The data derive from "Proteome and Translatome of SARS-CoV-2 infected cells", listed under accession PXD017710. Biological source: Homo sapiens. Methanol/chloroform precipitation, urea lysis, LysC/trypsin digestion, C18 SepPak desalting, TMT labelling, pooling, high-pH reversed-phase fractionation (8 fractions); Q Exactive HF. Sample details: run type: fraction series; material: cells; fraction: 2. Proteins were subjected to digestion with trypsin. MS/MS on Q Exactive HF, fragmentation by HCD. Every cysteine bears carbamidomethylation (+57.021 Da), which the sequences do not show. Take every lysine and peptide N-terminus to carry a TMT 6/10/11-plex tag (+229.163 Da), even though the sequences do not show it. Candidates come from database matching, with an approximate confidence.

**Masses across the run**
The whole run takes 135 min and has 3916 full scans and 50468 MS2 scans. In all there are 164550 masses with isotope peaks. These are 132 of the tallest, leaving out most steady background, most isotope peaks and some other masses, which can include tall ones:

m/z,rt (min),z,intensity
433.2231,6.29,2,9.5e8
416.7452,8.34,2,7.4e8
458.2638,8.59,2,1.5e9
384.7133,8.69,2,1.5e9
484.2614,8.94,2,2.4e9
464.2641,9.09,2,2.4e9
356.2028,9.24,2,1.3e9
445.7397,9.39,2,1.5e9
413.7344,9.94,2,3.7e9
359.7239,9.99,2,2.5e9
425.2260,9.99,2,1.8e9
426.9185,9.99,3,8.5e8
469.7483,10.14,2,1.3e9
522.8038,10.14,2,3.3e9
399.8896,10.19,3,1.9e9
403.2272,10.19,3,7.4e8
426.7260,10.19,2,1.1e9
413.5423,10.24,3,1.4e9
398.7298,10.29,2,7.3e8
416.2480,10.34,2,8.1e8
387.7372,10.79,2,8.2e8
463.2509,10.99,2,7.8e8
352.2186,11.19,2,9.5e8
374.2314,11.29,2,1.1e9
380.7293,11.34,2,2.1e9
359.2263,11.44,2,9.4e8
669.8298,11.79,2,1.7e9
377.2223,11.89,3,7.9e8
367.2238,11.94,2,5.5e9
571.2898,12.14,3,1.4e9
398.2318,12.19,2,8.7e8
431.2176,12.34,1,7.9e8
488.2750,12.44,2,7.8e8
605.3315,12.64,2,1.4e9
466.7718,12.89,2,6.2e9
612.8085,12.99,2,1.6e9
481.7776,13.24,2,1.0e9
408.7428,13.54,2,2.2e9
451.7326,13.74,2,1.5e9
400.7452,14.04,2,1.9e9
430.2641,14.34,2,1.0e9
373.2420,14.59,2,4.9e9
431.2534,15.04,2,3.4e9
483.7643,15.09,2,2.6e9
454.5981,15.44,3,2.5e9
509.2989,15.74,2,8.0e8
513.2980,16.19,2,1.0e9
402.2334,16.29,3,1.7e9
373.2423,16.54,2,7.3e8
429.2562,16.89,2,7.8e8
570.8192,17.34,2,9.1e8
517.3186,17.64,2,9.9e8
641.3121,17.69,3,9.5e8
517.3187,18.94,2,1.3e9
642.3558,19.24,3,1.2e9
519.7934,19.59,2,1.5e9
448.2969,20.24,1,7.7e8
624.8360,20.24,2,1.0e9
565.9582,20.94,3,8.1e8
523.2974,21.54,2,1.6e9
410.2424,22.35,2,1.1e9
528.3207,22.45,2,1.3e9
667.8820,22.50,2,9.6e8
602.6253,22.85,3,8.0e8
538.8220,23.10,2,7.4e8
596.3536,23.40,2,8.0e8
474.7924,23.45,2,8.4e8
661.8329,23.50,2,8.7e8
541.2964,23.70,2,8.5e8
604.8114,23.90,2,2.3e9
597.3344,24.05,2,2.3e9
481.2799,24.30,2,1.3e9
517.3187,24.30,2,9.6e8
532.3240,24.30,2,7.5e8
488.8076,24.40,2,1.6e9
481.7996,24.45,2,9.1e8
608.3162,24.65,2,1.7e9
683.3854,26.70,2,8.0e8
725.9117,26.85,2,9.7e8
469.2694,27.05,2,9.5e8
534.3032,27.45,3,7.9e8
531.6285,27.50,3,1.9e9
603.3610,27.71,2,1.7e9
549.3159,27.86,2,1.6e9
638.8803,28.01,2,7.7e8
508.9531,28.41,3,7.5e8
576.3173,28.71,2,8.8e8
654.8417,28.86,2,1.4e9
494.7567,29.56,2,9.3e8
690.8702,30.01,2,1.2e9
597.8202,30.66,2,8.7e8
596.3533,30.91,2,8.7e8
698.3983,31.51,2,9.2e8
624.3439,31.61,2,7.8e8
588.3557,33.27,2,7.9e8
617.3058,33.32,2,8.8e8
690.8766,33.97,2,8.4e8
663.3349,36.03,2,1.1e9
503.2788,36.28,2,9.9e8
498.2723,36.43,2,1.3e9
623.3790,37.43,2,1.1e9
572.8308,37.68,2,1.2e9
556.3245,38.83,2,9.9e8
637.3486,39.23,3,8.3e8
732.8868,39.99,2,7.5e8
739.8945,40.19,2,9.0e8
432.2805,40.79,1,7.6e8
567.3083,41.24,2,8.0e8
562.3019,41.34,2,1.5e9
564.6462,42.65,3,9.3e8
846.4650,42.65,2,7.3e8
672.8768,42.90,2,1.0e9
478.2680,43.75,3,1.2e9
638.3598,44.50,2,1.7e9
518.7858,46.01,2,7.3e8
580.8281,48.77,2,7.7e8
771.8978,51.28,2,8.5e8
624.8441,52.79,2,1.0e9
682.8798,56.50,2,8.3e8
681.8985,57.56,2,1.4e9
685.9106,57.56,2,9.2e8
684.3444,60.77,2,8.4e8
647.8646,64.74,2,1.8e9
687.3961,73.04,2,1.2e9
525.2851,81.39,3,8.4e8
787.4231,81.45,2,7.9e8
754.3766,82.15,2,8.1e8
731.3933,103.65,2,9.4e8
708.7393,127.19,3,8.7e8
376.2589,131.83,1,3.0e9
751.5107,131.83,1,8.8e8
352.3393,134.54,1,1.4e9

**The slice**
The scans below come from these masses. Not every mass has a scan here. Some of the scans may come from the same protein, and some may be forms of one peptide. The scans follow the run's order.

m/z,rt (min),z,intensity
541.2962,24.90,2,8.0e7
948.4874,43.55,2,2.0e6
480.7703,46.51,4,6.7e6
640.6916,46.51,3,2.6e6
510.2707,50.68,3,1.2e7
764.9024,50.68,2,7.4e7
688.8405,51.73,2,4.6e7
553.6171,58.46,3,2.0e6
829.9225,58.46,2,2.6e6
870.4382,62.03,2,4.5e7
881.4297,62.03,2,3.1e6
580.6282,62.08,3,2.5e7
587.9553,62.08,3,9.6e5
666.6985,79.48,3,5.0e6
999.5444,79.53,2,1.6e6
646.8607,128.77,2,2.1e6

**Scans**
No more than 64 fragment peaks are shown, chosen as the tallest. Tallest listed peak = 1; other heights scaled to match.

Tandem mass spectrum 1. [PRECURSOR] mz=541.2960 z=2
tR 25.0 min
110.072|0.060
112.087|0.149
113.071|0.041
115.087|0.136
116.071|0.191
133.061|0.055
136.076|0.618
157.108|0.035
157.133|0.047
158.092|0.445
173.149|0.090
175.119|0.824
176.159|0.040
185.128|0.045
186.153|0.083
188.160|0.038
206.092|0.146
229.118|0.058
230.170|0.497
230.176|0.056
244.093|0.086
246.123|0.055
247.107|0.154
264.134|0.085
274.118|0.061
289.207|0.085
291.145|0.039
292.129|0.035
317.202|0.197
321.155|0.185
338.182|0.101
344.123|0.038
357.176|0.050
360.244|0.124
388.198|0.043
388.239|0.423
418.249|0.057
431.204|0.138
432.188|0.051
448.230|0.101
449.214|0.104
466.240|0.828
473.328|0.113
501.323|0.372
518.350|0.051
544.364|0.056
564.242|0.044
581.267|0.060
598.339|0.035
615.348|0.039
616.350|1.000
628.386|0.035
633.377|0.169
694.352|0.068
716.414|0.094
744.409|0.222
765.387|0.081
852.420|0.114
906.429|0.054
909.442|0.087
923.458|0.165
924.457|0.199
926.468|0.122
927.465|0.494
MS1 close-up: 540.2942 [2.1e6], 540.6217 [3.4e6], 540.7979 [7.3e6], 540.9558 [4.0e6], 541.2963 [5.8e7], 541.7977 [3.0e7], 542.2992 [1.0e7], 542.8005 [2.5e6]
Top candidate: SALDQYR
Posterior probability: 99%
Peak assignments:
110.072|0.060 [unassigned]
112.087|0.149 [R-NH3 immonium]
113.071|0.041 [unassigned]
115.087|0.136 [unassigned]
116.071|0.191 [unassigned]
133.061|0.055 [unassigned]
136.076|0.618 [Y immonium]
157.108|0.035 [y1-H2O]
157.133|0.047 [AL-CO internal]
158.092|0.445 [y1-NH3]
173.149|0.090 [unassigned]
175.119|0.824 [y1]
176.159|0.040 [unassigned]
185.128|0.045 [AL internal]
186.153|0.083 [unassigned]
188.160|0.038 [unassigned]
206.092|0.146 [unassigned]
229.118|0.058 [LD internal]
230.170|0.497 [tag ion]
230.176|0.056 [unassigned]
244.093|0.086 [DQ internal]
246.123|0.055 [unassigned]
247.107|0.154 [unassigned]
264.134|0.085 [QY-CO internal]
274.118|0.061 [unassigned]
289.207|0.085 [a1]
291.145|0.039 [unassigned]
292.129|0.035 [QY internal]
317.202|0.197 [b1]
321.155|0.185 [y2-NH3]
338.182|0.101 [y2]
344.123|0.038 [unassigned]
357.176|0.050 [LDQ internal]
360.244|0.124 [a2]
388.198|0.043 [unassigned]
388.239|0.423 [b2]
418.249|0.057 [unassigned]
431.204|0.138 [unassigned]
432.188|0.051 [unassigned]
448.230|0.101 [y3-H2O]
449.214|0.104 [y3-NH3]
466.240|0.828 [y3]
473.328|0.113 [a3]
501.323|0.372 [b3]
518.350|0.051 [unassigned]
544.364|0.056 [unassigned]
564.242|0.044 [y4-NH3]
581.267|0.060 [y4]
598.339|0.035 [b4-H2O]
615.348|0.039 [unassigned]
616.350|1.000 [b4]
628.386|0.035 [unassigned]
633.377|0.169 [unassigned]
694.352|0.068 [y5]
716.414|0.094 [a5]
744.409|0.222 [b5]
765.387|0.081 [y6]
852.420|0.114 [unassigned]
906.429|0.054 [unassigned]
909.442|0.087 [unassigned]
923.458|0.165 [unassigned]
924.457|0.199 [unassigned]
926.468|0.122 [unassigned]
927.465|0.494 [unassigned]

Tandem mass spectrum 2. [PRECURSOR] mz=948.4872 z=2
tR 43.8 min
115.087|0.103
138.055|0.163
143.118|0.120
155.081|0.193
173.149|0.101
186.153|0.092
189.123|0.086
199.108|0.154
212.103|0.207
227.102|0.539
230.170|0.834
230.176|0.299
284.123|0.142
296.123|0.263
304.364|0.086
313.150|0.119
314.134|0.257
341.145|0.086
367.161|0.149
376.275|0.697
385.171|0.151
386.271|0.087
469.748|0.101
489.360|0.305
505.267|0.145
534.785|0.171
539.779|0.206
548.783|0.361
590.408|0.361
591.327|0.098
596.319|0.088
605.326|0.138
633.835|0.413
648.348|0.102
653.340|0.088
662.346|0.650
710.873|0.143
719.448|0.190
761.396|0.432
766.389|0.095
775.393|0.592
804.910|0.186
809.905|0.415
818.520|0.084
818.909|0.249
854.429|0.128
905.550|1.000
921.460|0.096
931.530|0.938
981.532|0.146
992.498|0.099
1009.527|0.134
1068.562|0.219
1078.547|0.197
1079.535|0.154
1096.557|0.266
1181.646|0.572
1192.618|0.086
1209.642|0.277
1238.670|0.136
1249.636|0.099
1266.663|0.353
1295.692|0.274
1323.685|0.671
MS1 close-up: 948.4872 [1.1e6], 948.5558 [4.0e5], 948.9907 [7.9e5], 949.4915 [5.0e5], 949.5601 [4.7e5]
Top candidate: RYASGSSASLGGPESAVA
Posterior probability: 99%
Peak assignments:
115.087|0.103 [unassigned]
138.055|0.163 [unassigned]
143.118|0.120 [unassigned]
155.081|0.193 [unassigned]
173.149|0.101 [unassigned]
186.153|0.092 [unassigned]
189.123|0.086 [y2]
199.108|0.154 [unassigned]
212.103|0.207 [GGP internal]
227.102|0.539 [unassigned]
230.170|0.834 [tag ion]
230.176|0.299 [unassigned]
284.123|0.142 [GPE internal]
296.123|0.263 [PES-H2O internal]
304.364|0.086 [unassigned]
313.150|0.119 [unassigned]
314.134|0.257 [PES internal]
341.145|0.086 [GGPE internal]
367.161|0.149 [unassigned]
376.275|0.697 [unassigned]
385.171|0.151 [PESA internal]
386.271|0.087 [b1]
469.748|0.101 [unassigned]
489.360|0.305 [unassigned]
505.267|0.145 [unassigned]
534.785|0.171 [unassigned]
539.779|0.206 [b9-H2O 2+]
548.783|0.361 [b9 2+]
590.408|0.361 [unassigned]
591.327|0.098 [unassigned]
596.319|0.088 [b10-H2O 2+]
605.326|0.138 [b10 2+]
633.835|0.413 [b11 2+]
648.348|0.102 [unassigned]
653.340|0.088 [b12-H2O 2+]
662.346|0.650 [b12 2+]
710.873|0.143 [b13 2+]
719.448|0.190 [unassigned]
761.396|0.432 [unassigned]
766.389|0.095 [b14-H2O 2+]
775.393|0.592 [b14 2+]
804.910|0.186 [unassigned]
809.905|0.415 [b15-H2O 2+]
818.520|0.084 [unassigned]
818.909|0.249 [b15 2+]
854.429|0.128 [b16 2+]
905.550|1.000 [unassigned]
921.460|0.096 [b7-NH3]
931.530|0.938 [unassigned]
981.532|0.146 [a8]
992.498|0.099 [b8-NH3]
1009.527|0.134 [b8]
1068.562|0.219 [a9]
1078.547|0.197 [b9-H2O]
1079.535|0.154 [b9-NH3]
1096.557|0.266 [b9]
1181.646|0.572 [a10]
1192.618|0.086 [b10-NH3]
1209.642|0.277 [b10]
1238.670|0.136 [a11]
1249.636|0.099 [b11-NH3]
1266.663|0.353 [b11]
1295.692|0.274 [a12]
1323.685|0.671 [b12]

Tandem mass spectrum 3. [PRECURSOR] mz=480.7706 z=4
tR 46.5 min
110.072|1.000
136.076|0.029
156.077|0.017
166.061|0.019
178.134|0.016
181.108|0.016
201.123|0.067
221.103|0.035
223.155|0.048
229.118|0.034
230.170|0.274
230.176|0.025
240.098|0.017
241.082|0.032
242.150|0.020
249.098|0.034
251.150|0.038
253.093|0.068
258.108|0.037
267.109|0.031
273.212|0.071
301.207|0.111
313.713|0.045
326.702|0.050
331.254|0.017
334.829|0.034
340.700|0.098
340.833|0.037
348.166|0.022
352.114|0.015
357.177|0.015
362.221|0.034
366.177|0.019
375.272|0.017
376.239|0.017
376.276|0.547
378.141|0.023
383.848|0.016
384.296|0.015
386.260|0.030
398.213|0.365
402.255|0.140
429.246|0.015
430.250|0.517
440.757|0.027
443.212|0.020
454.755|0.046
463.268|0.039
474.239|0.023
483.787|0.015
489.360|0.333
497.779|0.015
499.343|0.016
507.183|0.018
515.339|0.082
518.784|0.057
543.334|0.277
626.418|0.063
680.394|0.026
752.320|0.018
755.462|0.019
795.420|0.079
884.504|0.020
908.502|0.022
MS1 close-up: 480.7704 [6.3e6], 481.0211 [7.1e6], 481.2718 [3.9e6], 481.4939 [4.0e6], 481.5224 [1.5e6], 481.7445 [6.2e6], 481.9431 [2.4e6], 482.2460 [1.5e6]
Top candidate: AEIHDLQEEHIK
Posterior probability: 99%
Peak assignments:
110.072|1.000 [H immonium]
136.076|0.029 [unassigned]
156.077|0.017 [unassigned]
166.061|0.019 [unassigned]
178.134|0.016 [unassigned]
181.108|0.016 [unassigned]
201.123|0.067 [DL-CO internal]
221.103|0.035 [unassigned]
223.155|0.048 [IH-CO internal]
229.118|0.034 [DL internal]
230.170|0.274 [tag ion]
230.176|0.025 [unassigned]
240.098|0.017 [QE-H2O internal]
241.082|0.032 [unassigned]
242.150|0.020 [LQ internal]
249.098|0.034 [EH-H2O internal]
251.150|0.038 [IH internal]
253.093|0.068 [HD internal]
258.108|0.037 [QE internal]
267.109|0.031 [EH internal]
273.212|0.071 [a1]
301.207|0.111 [b1]
313.713|0.045 [y3 2+]
326.702|0.050 [unassigned]
331.254|0.017 [unassigned]
334.829|0.034 [unassigned]
340.700|0.098 [b4 2+]
340.833|0.037 [unassigned]
348.166|0.022 [unassigned]
352.114|0.015 [unassigned]
357.177|0.015 [DLQ internal]
362.221|0.034 [unassigned]
366.177|0.019 [IHD internal]
375.272|0.017 [unassigned]
376.239|0.017 [unassigned]
376.276|0.547 [y1]
378.141|0.023 [unassigned]
383.848|0.016 [unassigned]
384.296|0.015 [unassigned]
386.260|0.030 [unassigned]
398.213|0.365 [b5 2+]
402.255|0.140 [a2]
429.246|0.015 [unassigned]
430.250|0.517 [b2]
440.757|0.027 [unassigned]
443.212|0.020 [unassigned]
454.755|0.046 [b6 2+]
463.268|0.039 [unassigned]
474.239|0.023 [unassigned]
483.787|0.015 [unassigned]
489.360|0.333 [y2]
497.779|0.015 [y6-H2O 2+]
499.343|0.016 [unassigned]
507.183|0.018 [unassigned]
515.339|0.082 [a3]
518.784|0.057 [b7 2+]
543.334|0.277 [b3]
626.418|0.063 [y3]
680.394|0.026 [b4]
752.320|0.018 [unassigned]
755.462|0.019 [y4]
795.420|0.079 [b5]
884.504|0.020 [y5]
908.502|0.022 [b6]

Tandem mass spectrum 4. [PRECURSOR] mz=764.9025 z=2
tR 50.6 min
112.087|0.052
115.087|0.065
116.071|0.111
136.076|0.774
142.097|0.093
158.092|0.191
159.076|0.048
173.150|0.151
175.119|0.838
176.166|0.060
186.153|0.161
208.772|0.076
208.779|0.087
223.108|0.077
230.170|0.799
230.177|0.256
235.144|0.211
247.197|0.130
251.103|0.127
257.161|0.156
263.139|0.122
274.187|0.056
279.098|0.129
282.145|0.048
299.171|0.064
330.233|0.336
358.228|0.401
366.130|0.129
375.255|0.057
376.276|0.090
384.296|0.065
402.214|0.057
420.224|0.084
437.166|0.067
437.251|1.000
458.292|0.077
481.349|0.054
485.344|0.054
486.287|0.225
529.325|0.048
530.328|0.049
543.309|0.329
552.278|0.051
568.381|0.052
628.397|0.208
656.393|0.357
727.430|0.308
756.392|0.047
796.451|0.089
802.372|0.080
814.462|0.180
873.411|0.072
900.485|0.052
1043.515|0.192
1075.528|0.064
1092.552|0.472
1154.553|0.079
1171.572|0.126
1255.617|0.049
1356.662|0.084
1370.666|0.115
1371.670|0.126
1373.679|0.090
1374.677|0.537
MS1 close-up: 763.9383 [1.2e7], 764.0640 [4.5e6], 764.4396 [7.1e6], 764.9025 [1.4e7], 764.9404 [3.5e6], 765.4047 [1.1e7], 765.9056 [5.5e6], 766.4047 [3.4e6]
Top candidate: QQGLASYDYVR
Posterior probability: 99%
Peak assignments:
112.087|0.052 [R-NH3 immonium]
115.087|0.065 [unassigned]
116.071|0.111 [unassigned]
136.076|0.774 [Y immonium]
142.097|0.093 [unassigned]
158.092|0.191 [y1-NH3]
159.076|0.048 [AS internal]
173.150|0.151 [unassigned]
175.119|0.838 [y1]
176.166|0.060 [unassigned]
186.153|0.161 [unassigned]
208.772|0.076 [unassigned]
208.779|0.087 [unassigned]
223.108|0.077 [SY-CO internal]
230.170|0.799 [tag ion]
230.177|0.256 [unassigned]
235.144|0.211 [YV-CO internal]
247.197|0.130 [unassigned]
251.103|0.127 [SY internal]
257.161|0.156 [y2-NH3]
263.139|0.122 [YV internal]
274.187|0.056 [y2]
279.098|0.129 [YD internal]
282.145|0.048 [unassigned]
299.171|0.064 [QGL internal]
330.233|0.336 [a1]
358.228|0.401 [b1]
366.130|0.129 [SYD internal]
375.255|0.057 [unassigned]
376.276|0.090 [unassigned]
384.296|0.065 [unassigned]
402.214|0.057 [unassigned]
420.224|0.084 [y3-NH3]
437.166|0.067 [ASYD internal]
437.251|1.000 [y3]
458.292|0.077 [a2]
481.349|0.054 [unassigned]
485.344|0.054 [unassigned]
486.287|0.225 [b2]
529.325|0.048 [unassigned]
530.328|0.049 [unassigned]
543.309|0.329 [b3]
552.278|0.051 [y4]
568.381|0.052 [unassigned]
628.397|0.208 [a4]
656.393|0.357 [b4]
727.430|0.308 [b5]
756.392|0.047 [parent-NH3 2+]
796.451|0.089 [b6-H2O]
802.372|0.080 [y6]
814.462|0.180 [b6]
873.411|0.072 [y7]
900.485|0.052 [unassigned]
1043.515|0.192 [y9]
1075.528|0.064 [b8-NH3]
1092.552|0.472 [b8]
1154.553|0.079 [y10-NH3]
1171.572|0.126 [y10]
1255.617|0.049 [b9]
1356.662|0.084 [unassigned]
1370.666|0.115 [unassigned]
1371.670|0.126 [unassigned]
1373.679|0.090 [unassigned]
1374.677|0.537 [unassigned]

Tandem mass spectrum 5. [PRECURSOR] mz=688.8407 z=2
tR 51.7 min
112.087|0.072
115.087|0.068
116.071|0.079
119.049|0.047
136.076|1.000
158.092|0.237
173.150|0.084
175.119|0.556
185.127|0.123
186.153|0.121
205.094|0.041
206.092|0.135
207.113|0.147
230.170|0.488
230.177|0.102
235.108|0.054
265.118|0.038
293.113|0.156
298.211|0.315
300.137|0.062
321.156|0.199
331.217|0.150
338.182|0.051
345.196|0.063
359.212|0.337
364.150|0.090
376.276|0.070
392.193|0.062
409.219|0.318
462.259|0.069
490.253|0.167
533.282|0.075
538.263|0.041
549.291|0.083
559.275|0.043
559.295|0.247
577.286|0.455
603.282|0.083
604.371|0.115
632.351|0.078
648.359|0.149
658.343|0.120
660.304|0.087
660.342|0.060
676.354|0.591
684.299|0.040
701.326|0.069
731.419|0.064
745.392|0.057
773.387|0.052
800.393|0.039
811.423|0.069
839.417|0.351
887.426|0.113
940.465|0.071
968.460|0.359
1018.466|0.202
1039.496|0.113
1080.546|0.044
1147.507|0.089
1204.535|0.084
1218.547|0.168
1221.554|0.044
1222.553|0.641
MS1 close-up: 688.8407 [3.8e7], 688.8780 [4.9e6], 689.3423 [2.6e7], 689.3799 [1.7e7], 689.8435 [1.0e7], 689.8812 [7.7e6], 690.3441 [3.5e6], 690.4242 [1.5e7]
Top candidate: EMSVYEAYR
Posterior probability: 99%
Peak assignments:
112.087|0.072 [R-NH3 immonium]
115.087|0.068 [unassigned]
116.071|0.079 [unassigned]
119.049|0.047 [unassigned]
136.076|1.000 [Y immonium]
158.092|0.237 [y1-NH3]
173.150|0.084 [unassigned]
175.119|0.556 [y1]
185.127|0.123 [unassigned]
186.153|0.121 [unassigned]
205.094|0.041 [unassigned]
206.092|0.135 [unassigned]
207.113|0.147 [AY-CO internal]
230.170|0.488 [tag ion]
230.177|0.102 [unassigned]
235.108|0.054 [AY internal]
265.118|0.038 [YE-CO internal]
293.113|0.156 [YE internal]
298.211|0.315 [unassigned]
300.137|0.062 [unassigned]
321.156|0.199 [y2-NH3]
331.217|0.150 [a1]
338.182|0.051 [y2]
345.196|0.063 [unassigned]
359.212|0.337 [b1]
364.150|0.090 [YEA internal]
376.276|0.070 [unassigned]
392.193|0.062 [y3-NH3]
409.219|0.318 [y3]
462.259|0.069 [a2]
490.253|0.167 [b2]
533.282|0.075 [unassigned]
538.263|0.041 [y4]
549.291|0.083 [a3]
559.275|0.043 [b3-H2O]
559.295|0.247 [unassigned]
577.286|0.455 [b3]
603.282|0.083 [unassigned]
604.371|0.115 [unassigned]
632.351|0.078 [unassigned]
648.359|0.149 [a4]
658.343|0.120 [b4-H2O]
660.304|0.087 [unassigned]
660.342|0.060 [unassigned]
676.354|0.591 [b4]
684.299|0.040 [y5-NH3]
701.326|0.069 [y5]
731.419|0.064 [unassigned]
745.392|0.057 [unassigned]
773.387|0.052 [unassigned]
800.393|0.039 [y6]
811.423|0.069 [a5]
839.417|0.351 [b5]
887.426|0.113 [y7]
940.465|0.071 [a6]
968.460|0.359 [b6]
1018.466|0.202 [y8]
1039.496|0.113 [b7]
1080.546|0.044 [unassigned]
1147.507|0.089 [unassigned]
1204.535|0.084 [unassigned]
1218.547|0.168 [unassigned]
1221.554|0.044 [unassigned]
1222.553|0.641 [unassigned]

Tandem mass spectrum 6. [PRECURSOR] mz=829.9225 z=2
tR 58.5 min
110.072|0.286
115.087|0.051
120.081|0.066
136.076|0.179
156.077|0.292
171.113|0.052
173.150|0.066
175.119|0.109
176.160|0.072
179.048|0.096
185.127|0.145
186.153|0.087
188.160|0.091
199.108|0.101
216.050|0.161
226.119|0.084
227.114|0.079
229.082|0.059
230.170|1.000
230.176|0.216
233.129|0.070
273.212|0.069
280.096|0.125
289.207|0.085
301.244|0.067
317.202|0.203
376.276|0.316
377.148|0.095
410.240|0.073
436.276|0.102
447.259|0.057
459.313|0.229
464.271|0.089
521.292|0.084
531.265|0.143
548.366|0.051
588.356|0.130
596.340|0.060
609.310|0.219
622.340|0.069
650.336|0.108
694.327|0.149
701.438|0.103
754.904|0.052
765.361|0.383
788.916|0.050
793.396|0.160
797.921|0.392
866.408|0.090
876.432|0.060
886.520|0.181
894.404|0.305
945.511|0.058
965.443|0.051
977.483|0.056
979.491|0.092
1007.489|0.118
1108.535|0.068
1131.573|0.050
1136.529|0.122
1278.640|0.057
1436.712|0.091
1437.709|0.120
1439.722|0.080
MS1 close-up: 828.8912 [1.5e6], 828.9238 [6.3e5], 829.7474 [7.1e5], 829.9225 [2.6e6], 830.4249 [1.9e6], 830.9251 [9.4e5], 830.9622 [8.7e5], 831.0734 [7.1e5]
Top candidate: SFGEDEIEM(+15.99)K
Posterior probability: 99%
Peak assignments:
110.072|0.286 [unassigned]
115.087|0.051 [unassigned]
120.081|0.066 [F immonium]
136.076|0.179 [unassigned]
156.077|0.292 [unassigned]
171.113|0.052 [unassigned]
173.150|0.066 [unassigned]
175.119|0.109 [unassigned]
176.160|0.072 [unassigned]
179.048|0.096 [unassigned]
185.127|0.145 [unassigned]
186.153|0.087 [unassigned]
188.160|0.091 [unassigned]
199.108|0.101 [unassigned]
216.050|0.161 [unassigned]
226.119|0.084 [unassigned]
227.114|0.079 [unassigned]
229.082|0.059 [unassigned]
230.170|1.000 [tag ion]
230.176|0.216 [unassigned]
233.129|0.070 [unassigned]
273.212|0.069 [unassigned]
280.096|0.125 [unassigned]
289.207|0.085 [a1]
301.244|0.067 [unassigned]
317.202|0.203 [b1]
376.276|0.316 [y1]
377.148|0.095 [unassigned]
410.240|0.073 [unassigned]
436.276|0.102 [a2]
447.259|0.057 [unassigned]
459.313|0.229 [y2-CH4SO]
464.271|0.089 [b2]
521.292|0.084 [b3]
531.265|0.143 [unassigned]
548.366|0.051 [unassigned]
588.356|0.130 [y3-CH4SO]
596.340|0.060 [unassigned]
609.310|0.219 [unassigned]
622.340|0.069 [a4]
650.336|0.108 [b4]
694.327|0.149 [unassigned]
701.438|0.103 [y4-CH4SO]
754.904|0.052 [unassigned]
765.361|0.383 [b5]
788.916|0.050 [unassigned]
793.396|0.160 [unassigned]
797.921|0.392 [parent-CH4SO 2+]
866.408|0.090 [a6]
876.432|0.060 [unassigned]
886.520|0.181 [unassigned]
894.404|0.305 [b6]
945.511|0.058 [y6-CH4SO]
965.443|0.051 [unassigned]
977.483|0.056 [unassigned]
979.491|0.092 [a7]
1007.489|0.118 [b7]
1108.535|0.068 [a8]
1131.573|0.050 [y8-CH4SO]
1136.529|0.122 [b8]
1278.640|0.057 [y9-CH4SO]
1436.712|0.091 [unassigned]
1437.709|0.120 [unassigned]
1439.722|0.080 [unassigned]

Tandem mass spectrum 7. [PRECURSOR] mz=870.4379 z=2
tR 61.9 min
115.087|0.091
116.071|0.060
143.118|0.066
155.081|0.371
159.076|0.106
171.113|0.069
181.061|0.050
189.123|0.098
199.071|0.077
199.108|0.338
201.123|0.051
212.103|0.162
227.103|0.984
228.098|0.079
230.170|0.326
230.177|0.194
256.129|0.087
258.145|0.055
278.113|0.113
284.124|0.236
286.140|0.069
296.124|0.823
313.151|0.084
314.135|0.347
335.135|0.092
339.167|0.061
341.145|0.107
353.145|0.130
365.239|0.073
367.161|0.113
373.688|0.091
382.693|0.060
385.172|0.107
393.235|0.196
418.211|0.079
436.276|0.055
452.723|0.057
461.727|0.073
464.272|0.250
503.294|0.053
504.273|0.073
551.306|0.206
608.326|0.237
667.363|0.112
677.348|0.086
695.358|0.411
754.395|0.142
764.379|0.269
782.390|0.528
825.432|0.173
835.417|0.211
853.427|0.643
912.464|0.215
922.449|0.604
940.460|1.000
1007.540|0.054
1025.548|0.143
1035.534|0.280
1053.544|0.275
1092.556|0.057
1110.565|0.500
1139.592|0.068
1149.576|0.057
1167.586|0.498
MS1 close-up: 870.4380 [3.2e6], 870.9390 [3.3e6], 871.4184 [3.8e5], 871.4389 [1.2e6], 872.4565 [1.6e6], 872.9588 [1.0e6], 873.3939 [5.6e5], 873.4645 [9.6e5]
Relative to scan 2, this peptide measures about 156.10 Da lighter. The peaks in common include that scan's y2. Shifted by that mass: that scan's b8 to 853.427 (b7 here), b9 to 940.460 (b8 here), b10 to 1053.544 (b9 here), b11 to 1110.565 (b10 here), b12 to 1167.586 (b11 here).
Top candidate: YASGSSASLGGPESAVA
Posterior probability: 99%
Peak assignments:
115.087|0.091 [unassigned]
116.071|0.060 [unassigned]
143.118|0.066 [unassigned]
155.081|0.371 [GP internal]
159.076|0.106 [AS internal]
171.113|0.069 [y2-H2O]
181.061|0.050 [unassigned]
189.123|0.098 [y2]
199.071|0.077 [unassigned]
199.108|0.338 [PE-CO internal]
201.123|0.051 [SL internal]
212.103|0.162 [GGP internal]
227.103|0.984 [PE internal]
228.098|0.079 [unassigned]
230.170|0.326 [tag ion]
230.177|0.194 [unassigned]
256.129|0.087 [unassigned]
258.145|0.055 [SLG internal]
278.113|0.113 [unassigned]
284.124|0.236 [GPE internal]
286.140|0.069 [unassigned]
296.124|0.823 [PES-H2O internal]
313.151|0.084 [unassigned]
314.135|0.347 [PES internal]
335.135|0.092 [unassigned]
339.167|0.061 [unassigned]
341.145|0.107 [GGPE internal]
353.145|0.130 [unassigned]
365.239|0.073 [a1]
367.161|0.113 [unassigned]
373.688|0.091 [unassigned]
382.693|0.060 [unassigned]
385.172|0.107 [PESA internal]
393.235|0.196 [b1]
418.211|0.079 [unassigned]
436.276|0.055 [a2]
452.723|0.057 [unassigned]
461.727|0.073 [unassigned]
464.272|0.250 [b2]
503.294|0.053 [unassigned]
504.273|0.073 [unassigned]
551.306|0.206 [b3]
608.326|0.237 [b4]
667.363|0.112 [a5]
677.348|0.086 [b5-H2O]
695.358|0.411 [b5]
754.395|0.142 [a6]
764.379|0.269 [b6-H2O]
782.390|0.528 [b6]
825.432|0.173 [a7]
835.417|0.211 [b7-H2O]
853.427|0.643 [b7]
912.464|0.215 [a8]
922.449|0.604 [b8-H2O]
940.460|1.000 [b8]
1007.540|0.054 [unassigned]
1025.548|0.143 [a9]
1035.534|0.280 [b9-H2O]
1053.544|0.275 [b9]
1092.556|0.057 [b10-H2O]
1110.565|0.500 [b10]
1139.592|0.068 [a11]
1149.576|0.057 [b11-H2O]
1167.586|0.498 [b11]

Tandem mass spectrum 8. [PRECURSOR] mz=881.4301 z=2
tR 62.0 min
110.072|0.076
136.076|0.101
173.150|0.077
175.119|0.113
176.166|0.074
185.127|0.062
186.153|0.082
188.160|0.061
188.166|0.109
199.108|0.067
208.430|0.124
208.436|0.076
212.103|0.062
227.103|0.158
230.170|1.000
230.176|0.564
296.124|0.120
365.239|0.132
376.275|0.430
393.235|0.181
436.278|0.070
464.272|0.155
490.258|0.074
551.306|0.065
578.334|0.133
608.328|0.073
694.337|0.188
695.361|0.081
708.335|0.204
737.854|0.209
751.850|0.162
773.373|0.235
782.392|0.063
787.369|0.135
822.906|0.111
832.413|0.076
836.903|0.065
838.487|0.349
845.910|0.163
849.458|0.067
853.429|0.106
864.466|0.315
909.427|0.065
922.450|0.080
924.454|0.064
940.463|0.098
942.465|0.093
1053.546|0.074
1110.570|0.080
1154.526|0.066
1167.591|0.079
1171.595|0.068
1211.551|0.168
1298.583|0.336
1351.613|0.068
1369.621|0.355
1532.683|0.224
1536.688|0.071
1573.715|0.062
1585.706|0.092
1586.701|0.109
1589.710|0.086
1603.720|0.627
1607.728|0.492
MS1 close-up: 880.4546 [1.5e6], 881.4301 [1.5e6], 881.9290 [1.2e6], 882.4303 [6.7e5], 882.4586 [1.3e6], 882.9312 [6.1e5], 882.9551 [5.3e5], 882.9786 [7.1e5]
Relative to scan 7, this peptide measures about 21.98 Da heavier. Shared peaks include that scan's b4, b5, b6, b7, b8, b9, b10 and b11.
Top candidate: YASGSSASLGGPESAVA with a sodium ion in place of a proton (+21.982 Da); the site is not settled
Posterior probability: 90%
Peak assignments:
110.072|0.076 [unassigned]
136.076|0.101 [Y immonium]
173.150|0.077 [unassigned]
175.119|0.113 [unassigned]
176.166|0.074 [unassigned]
185.127|0.062 [unassigned]
186.153|0.082 [unassigned]
188.160|0.061 [unassigned]
188.166|0.109 [unassigned]
199.108|0.067 [unassigned]
208.430|0.124 [unassigned]
208.436|0.076 [unassigned]
212.103|0.062 [GGP internal]
227.103|0.158 [unassigned]
230.170|1.000 [tag ion]
230.176|0.564 [unassigned]
296.124|0.120 [unassigned]
365.239|0.132 [a1]
376.275|0.430 [unassigned]
393.235|0.181 [b1]
436.278|0.070 [a2]
464.272|0.155 [b2]
490.258|0.074 [unassigned]
551.306|0.065 [b3]
578.334|0.133 [unassigned]
608.328|0.073 [b4]
694.337|0.188 [unassigned]
695.361|0.081 [b5]
708.335|0.204 [unassigned]
737.854|0.209 [unassigned]
751.850|0.162 [unassigned]
773.373|0.235 [unassigned]
782.392|0.063 [b6]
787.369|0.135 [unassigned]
822.906|0.111 [unassigned]
832.413|0.076 [unassigned]
836.903|0.065 [unassigned]
838.487|0.349 [unassigned]
845.910|0.163 [unassigned]
849.458|0.067 [unassigned]
853.429|0.106 [b7]
864.466|0.315 [unassigned]
909.427|0.065 [y10]
922.450|0.080 [b8-H2O]
924.454|0.064 [unassigned]
940.463|0.098 [b8]
942.465|0.093 [unassigned]
1053.546|0.074 [b9]
1110.570|0.080 [b10]
1154.526|0.066 [y13]
1167.591|0.079 [b11]
1171.595|0.068 [unassigned]
1211.551|0.168 [y14]
1298.583|0.336 [y15]
1351.613|0.068 [y16-H2O]
1369.621|0.355 [y16]
1532.683|0.224 [unassigned]
1536.688|0.071 [unassigned]
1573.715|0.062 [unassigned]
1585.706|0.092 [unassigned]
1586.701|0.109 [unassigned]
1589.710|0.086 [unassigned]
1603.720|0.627 [unassigned]
1607.728|0.492 [unassigned]

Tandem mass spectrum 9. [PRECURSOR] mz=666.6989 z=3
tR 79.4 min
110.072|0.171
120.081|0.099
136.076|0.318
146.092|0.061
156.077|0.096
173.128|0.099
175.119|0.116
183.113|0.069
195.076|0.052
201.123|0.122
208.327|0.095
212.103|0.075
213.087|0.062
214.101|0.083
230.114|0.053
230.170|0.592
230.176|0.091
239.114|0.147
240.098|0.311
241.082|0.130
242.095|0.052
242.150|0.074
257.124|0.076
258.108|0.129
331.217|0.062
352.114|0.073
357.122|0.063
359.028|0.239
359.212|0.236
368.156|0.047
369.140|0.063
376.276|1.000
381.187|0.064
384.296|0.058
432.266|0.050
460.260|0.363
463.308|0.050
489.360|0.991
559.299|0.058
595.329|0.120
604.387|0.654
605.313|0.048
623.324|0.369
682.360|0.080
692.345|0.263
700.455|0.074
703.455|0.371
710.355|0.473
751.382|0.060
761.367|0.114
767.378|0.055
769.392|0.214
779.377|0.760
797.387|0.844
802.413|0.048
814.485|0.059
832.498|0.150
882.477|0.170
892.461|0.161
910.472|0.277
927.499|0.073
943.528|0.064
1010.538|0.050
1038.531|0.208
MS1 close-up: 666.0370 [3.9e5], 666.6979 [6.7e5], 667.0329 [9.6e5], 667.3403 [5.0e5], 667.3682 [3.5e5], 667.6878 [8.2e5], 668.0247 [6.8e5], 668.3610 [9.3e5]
Top candidate: ETYSSLQQEVDIK
Posterior probability: 99%
Peak assignments:
110.072|0.171 [unassigned]
120.081|0.099 [unassigned]
136.076|0.318 [Y immonium]
146.092|0.061 [unassigned]
156.077|0.096 [unassigned]
173.128|0.099 [SL-CO internal]
175.119|0.116 [unassigned]
183.113|0.069 [SL-H2O internal]
195.076|0.052 [unassigned]
201.123|0.122 [SL internal]
208.327|0.095 [unassigned]
212.103|0.075 [unassigned]
213.087|0.062 [unassigned]
214.101|0.083 [unassigned]
230.114|0.053 [QE-CO internal]
230.170|0.592 [tag ion]
230.176|0.091 [unassigned]
239.114|0.147 [unassigned]
240.098|0.311 [QE-H2O internal]
241.082|0.130 [unassigned]
242.095|0.052 [unassigned]
242.150|0.074 [LQ internal]
257.124|0.076 [QQ internal]
258.108|0.129 [QE internal]
331.217|0.062 [a1]
352.114|0.073 [unassigned]
357.122|0.063 [unassigned]
359.028|0.239 [unassigned]
359.212|0.236 [b1]
368.156|0.047 [unassigned]
369.140|0.063 [unassigned]
376.276|1.000 [y1]
381.187|0.064 [unassigned]
384.296|0.058 [unassigned]
432.266|0.050 [a2]
460.260|0.363 [b2]
463.308|0.050 [unassigned]
489.360|0.991 [y2]
559.299|0.058 [unassigned]
595.329|0.120 [a3]
604.387|0.654 [y3]
605.313|0.048 [b3-H2O]
623.324|0.369 [b3]
682.360|0.080 [a4]
692.345|0.263 [b4-H2O]
700.455|0.074 [unassigned]
703.455|0.371 [y4]
710.355|0.473 [b4]
751.382|0.060 [unassigned]
761.367|0.114 [unassigned]
767.378|0.055 [unassigned]
769.392|0.214 [a5]
779.377|0.760 [b5-H2O]
797.387|0.844 [b5]
802.413|0.048 [unassigned]
814.485|0.059 [y5-H2O]
832.498|0.150 [y5]
882.477|0.170 [a6]
892.461|0.161 [b6-H2O]
910.472|0.277 [b6]
927.499|0.073 [unassigned]
943.528|0.064 [y6-NH3]
1010.538|0.050 [a7]
1038.531|0.208 [b7]

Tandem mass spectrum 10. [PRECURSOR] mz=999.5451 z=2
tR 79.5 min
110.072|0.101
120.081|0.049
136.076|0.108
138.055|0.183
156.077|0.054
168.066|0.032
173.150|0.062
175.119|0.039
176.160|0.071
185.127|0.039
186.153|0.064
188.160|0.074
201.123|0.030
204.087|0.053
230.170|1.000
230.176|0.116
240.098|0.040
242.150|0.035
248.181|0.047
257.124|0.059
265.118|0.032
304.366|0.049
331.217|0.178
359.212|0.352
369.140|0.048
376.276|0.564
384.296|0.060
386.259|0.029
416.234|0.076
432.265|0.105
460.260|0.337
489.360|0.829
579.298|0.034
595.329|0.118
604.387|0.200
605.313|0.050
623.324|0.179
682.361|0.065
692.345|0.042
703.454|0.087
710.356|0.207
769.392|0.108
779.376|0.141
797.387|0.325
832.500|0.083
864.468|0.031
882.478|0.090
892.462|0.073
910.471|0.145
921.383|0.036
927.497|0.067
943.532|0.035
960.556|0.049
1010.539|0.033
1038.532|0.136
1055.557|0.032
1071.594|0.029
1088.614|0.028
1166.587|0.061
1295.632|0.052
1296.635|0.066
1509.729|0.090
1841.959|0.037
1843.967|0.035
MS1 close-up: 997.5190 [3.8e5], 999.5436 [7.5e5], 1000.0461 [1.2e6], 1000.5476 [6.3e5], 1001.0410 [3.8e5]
Same neutral mass as scan 9, at another charge and at about the same time. The peaks in common include that scan's b5, b6, b7, y1, y2, y3, y4 and y5.
Top candidate: ETYSSLQQEVDIK
Posterior probability: 99%
Peak assignments:
110.072|0.101 [unassigned]
120.081|0.049 [unassigned]
136.076|0.108 [Y immonium]
138.055|0.183 [unassigned]
156.077|0.054 [unassigned]
168.066|0.032 [unassigned]
173.150|0.062 [unassigned]
175.119|0.039 [unassigned]
176.160|0.071 [unassigned]
185.127|0.039 [unassigned]
186.153|0.064 [unassigned]
188.160|0.074 [unassigned]
201.123|0.030 [SL internal]
204.087|0.053 [unassigned]
230.170|1.000 [tag ion]
230.176|0.116 [unassigned]
240.098|0.040 [unassigned]
242.150|0.035 [LQ internal]
248.181|0.047 [unassigned]
257.124|0.059 [QQ internal]
265.118|0.032 [TY internal]
304.366|0.049 [unassigned]
331.217|0.178 [a1]
359.212|0.352 [b1]
369.140|0.048 [unassigned]
376.276|0.564 [y1]
384.296|0.060 [unassigned]
386.259|0.029 [unassigned]
416.234|0.076 [unassigned]
432.265|0.105 [a2]
460.260|0.337 [b2]
489.360|0.829 [y2]
579.298|0.034 [unassigned]
595.329|0.118 [a3]
604.387|0.200 [y3]
605.313|0.050 [b3-H2O]
623.324|0.179 [b3]
682.361|0.065 [a4]
692.345|0.042 [b4-H2O]
703.454|0.087 [y4]
710.356|0.207 [b4]
769.392|0.108 [a5]
779.376|0.141 [b5-H2O]
797.387|0.325 [b5]
832.500|0.083 [y5]
864.468|0.031 [unassigned]
882.478|0.090 [a6]
892.462|0.073 [b6-H2O]
910.471|0.145 [b6]
921.383|0.036 [unassigned]
927.497|0.067 [unassigned]
943.532|0.035 [y6-NH3]
960.556|0.049 [y6]
1010.539|0.033 [a7]
1038.532|0.136 [b7]
1055.557|0.032 [unassigned]
1071.594|0.029 [y7-NH3]
1088.614|0.028 [y7]
1166.587|0.061 [b8]
1295.632|0.052 [b9]
1296.635|0.066 [b9 iso1]
1509.729|0.090 [b11]
1841.959|0.037 [unassigned]
1843.967|0.035 [unassigned]

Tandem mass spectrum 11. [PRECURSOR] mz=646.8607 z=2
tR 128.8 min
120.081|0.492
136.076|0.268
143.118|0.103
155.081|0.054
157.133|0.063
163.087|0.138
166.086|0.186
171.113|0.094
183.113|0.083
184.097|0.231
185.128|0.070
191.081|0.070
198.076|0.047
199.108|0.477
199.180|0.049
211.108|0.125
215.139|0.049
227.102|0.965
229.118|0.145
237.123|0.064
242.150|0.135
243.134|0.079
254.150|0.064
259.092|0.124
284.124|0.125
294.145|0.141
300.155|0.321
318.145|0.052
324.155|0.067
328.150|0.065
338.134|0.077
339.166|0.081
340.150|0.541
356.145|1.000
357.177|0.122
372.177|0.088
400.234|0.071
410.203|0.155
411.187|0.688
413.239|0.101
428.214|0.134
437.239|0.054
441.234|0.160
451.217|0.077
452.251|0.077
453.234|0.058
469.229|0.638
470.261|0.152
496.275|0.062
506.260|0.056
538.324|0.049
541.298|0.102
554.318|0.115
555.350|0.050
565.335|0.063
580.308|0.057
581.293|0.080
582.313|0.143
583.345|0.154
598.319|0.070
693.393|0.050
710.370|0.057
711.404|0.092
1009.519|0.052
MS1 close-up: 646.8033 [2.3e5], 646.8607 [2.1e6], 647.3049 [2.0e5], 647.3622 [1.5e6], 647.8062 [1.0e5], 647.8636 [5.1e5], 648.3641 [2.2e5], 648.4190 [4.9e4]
Top candidate: no peptide assigned

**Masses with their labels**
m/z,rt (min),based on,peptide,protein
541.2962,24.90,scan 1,SALDQYR,PLEC
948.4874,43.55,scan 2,RYASGSSASLGGPESAVA,PLEC
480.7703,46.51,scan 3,AEIHDLQEEHIK,KIF3B
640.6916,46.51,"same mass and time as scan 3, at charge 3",AEIHDLQEEHIK,KIF3B
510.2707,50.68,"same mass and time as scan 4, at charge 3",QQGLASYDYVR,PLEC
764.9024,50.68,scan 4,QQGLASYDYVR,PLEC
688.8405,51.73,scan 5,EMSVYEAYR,PLEC
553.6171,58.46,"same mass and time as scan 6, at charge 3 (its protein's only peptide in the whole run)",SFGEDEIEM(+15.99)K,RHPN2P1 (or a close relative) (rests on one peptide)
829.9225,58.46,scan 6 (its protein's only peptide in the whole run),SFGEDEIEM(+15.99)K,RHPN2P1 (or a close relative) (rests on one peptide)
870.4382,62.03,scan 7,YASGSSASLGGPESAVA,PLEC
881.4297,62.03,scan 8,"YASGSSASLGGPESAVA plus a sodium ion in place of a proton (+21.982 Da), site not determined",PLEC
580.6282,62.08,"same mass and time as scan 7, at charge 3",YASGSSASLGGPESAVA,PLEC
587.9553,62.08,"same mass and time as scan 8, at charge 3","YASGSSASLGGPESAVA plus a sodium ion in place of a proton (+21.982 Da), site not determined",PLEC
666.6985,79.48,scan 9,ETYSSLQQEVDIK,KIF3B
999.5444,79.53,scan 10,ETYSSLQQEVDIK,KIF3B
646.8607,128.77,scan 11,unknown,-

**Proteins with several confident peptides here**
- Scans 1, 2, 4, 5, 7 and 8: 5 peptides of Plectin (PLEC, Q15149). These scans cover residues 3771-3781, 4288-4296, 4354-4360 and 4667-4684 of its 4684 residues.
- Scans 3, 9 and 10: 2 peptides of Kinesin-like protein KIF3B (KIF3B, O15066). These scans cover residues 525-537 and 553-564 of its 747 residues.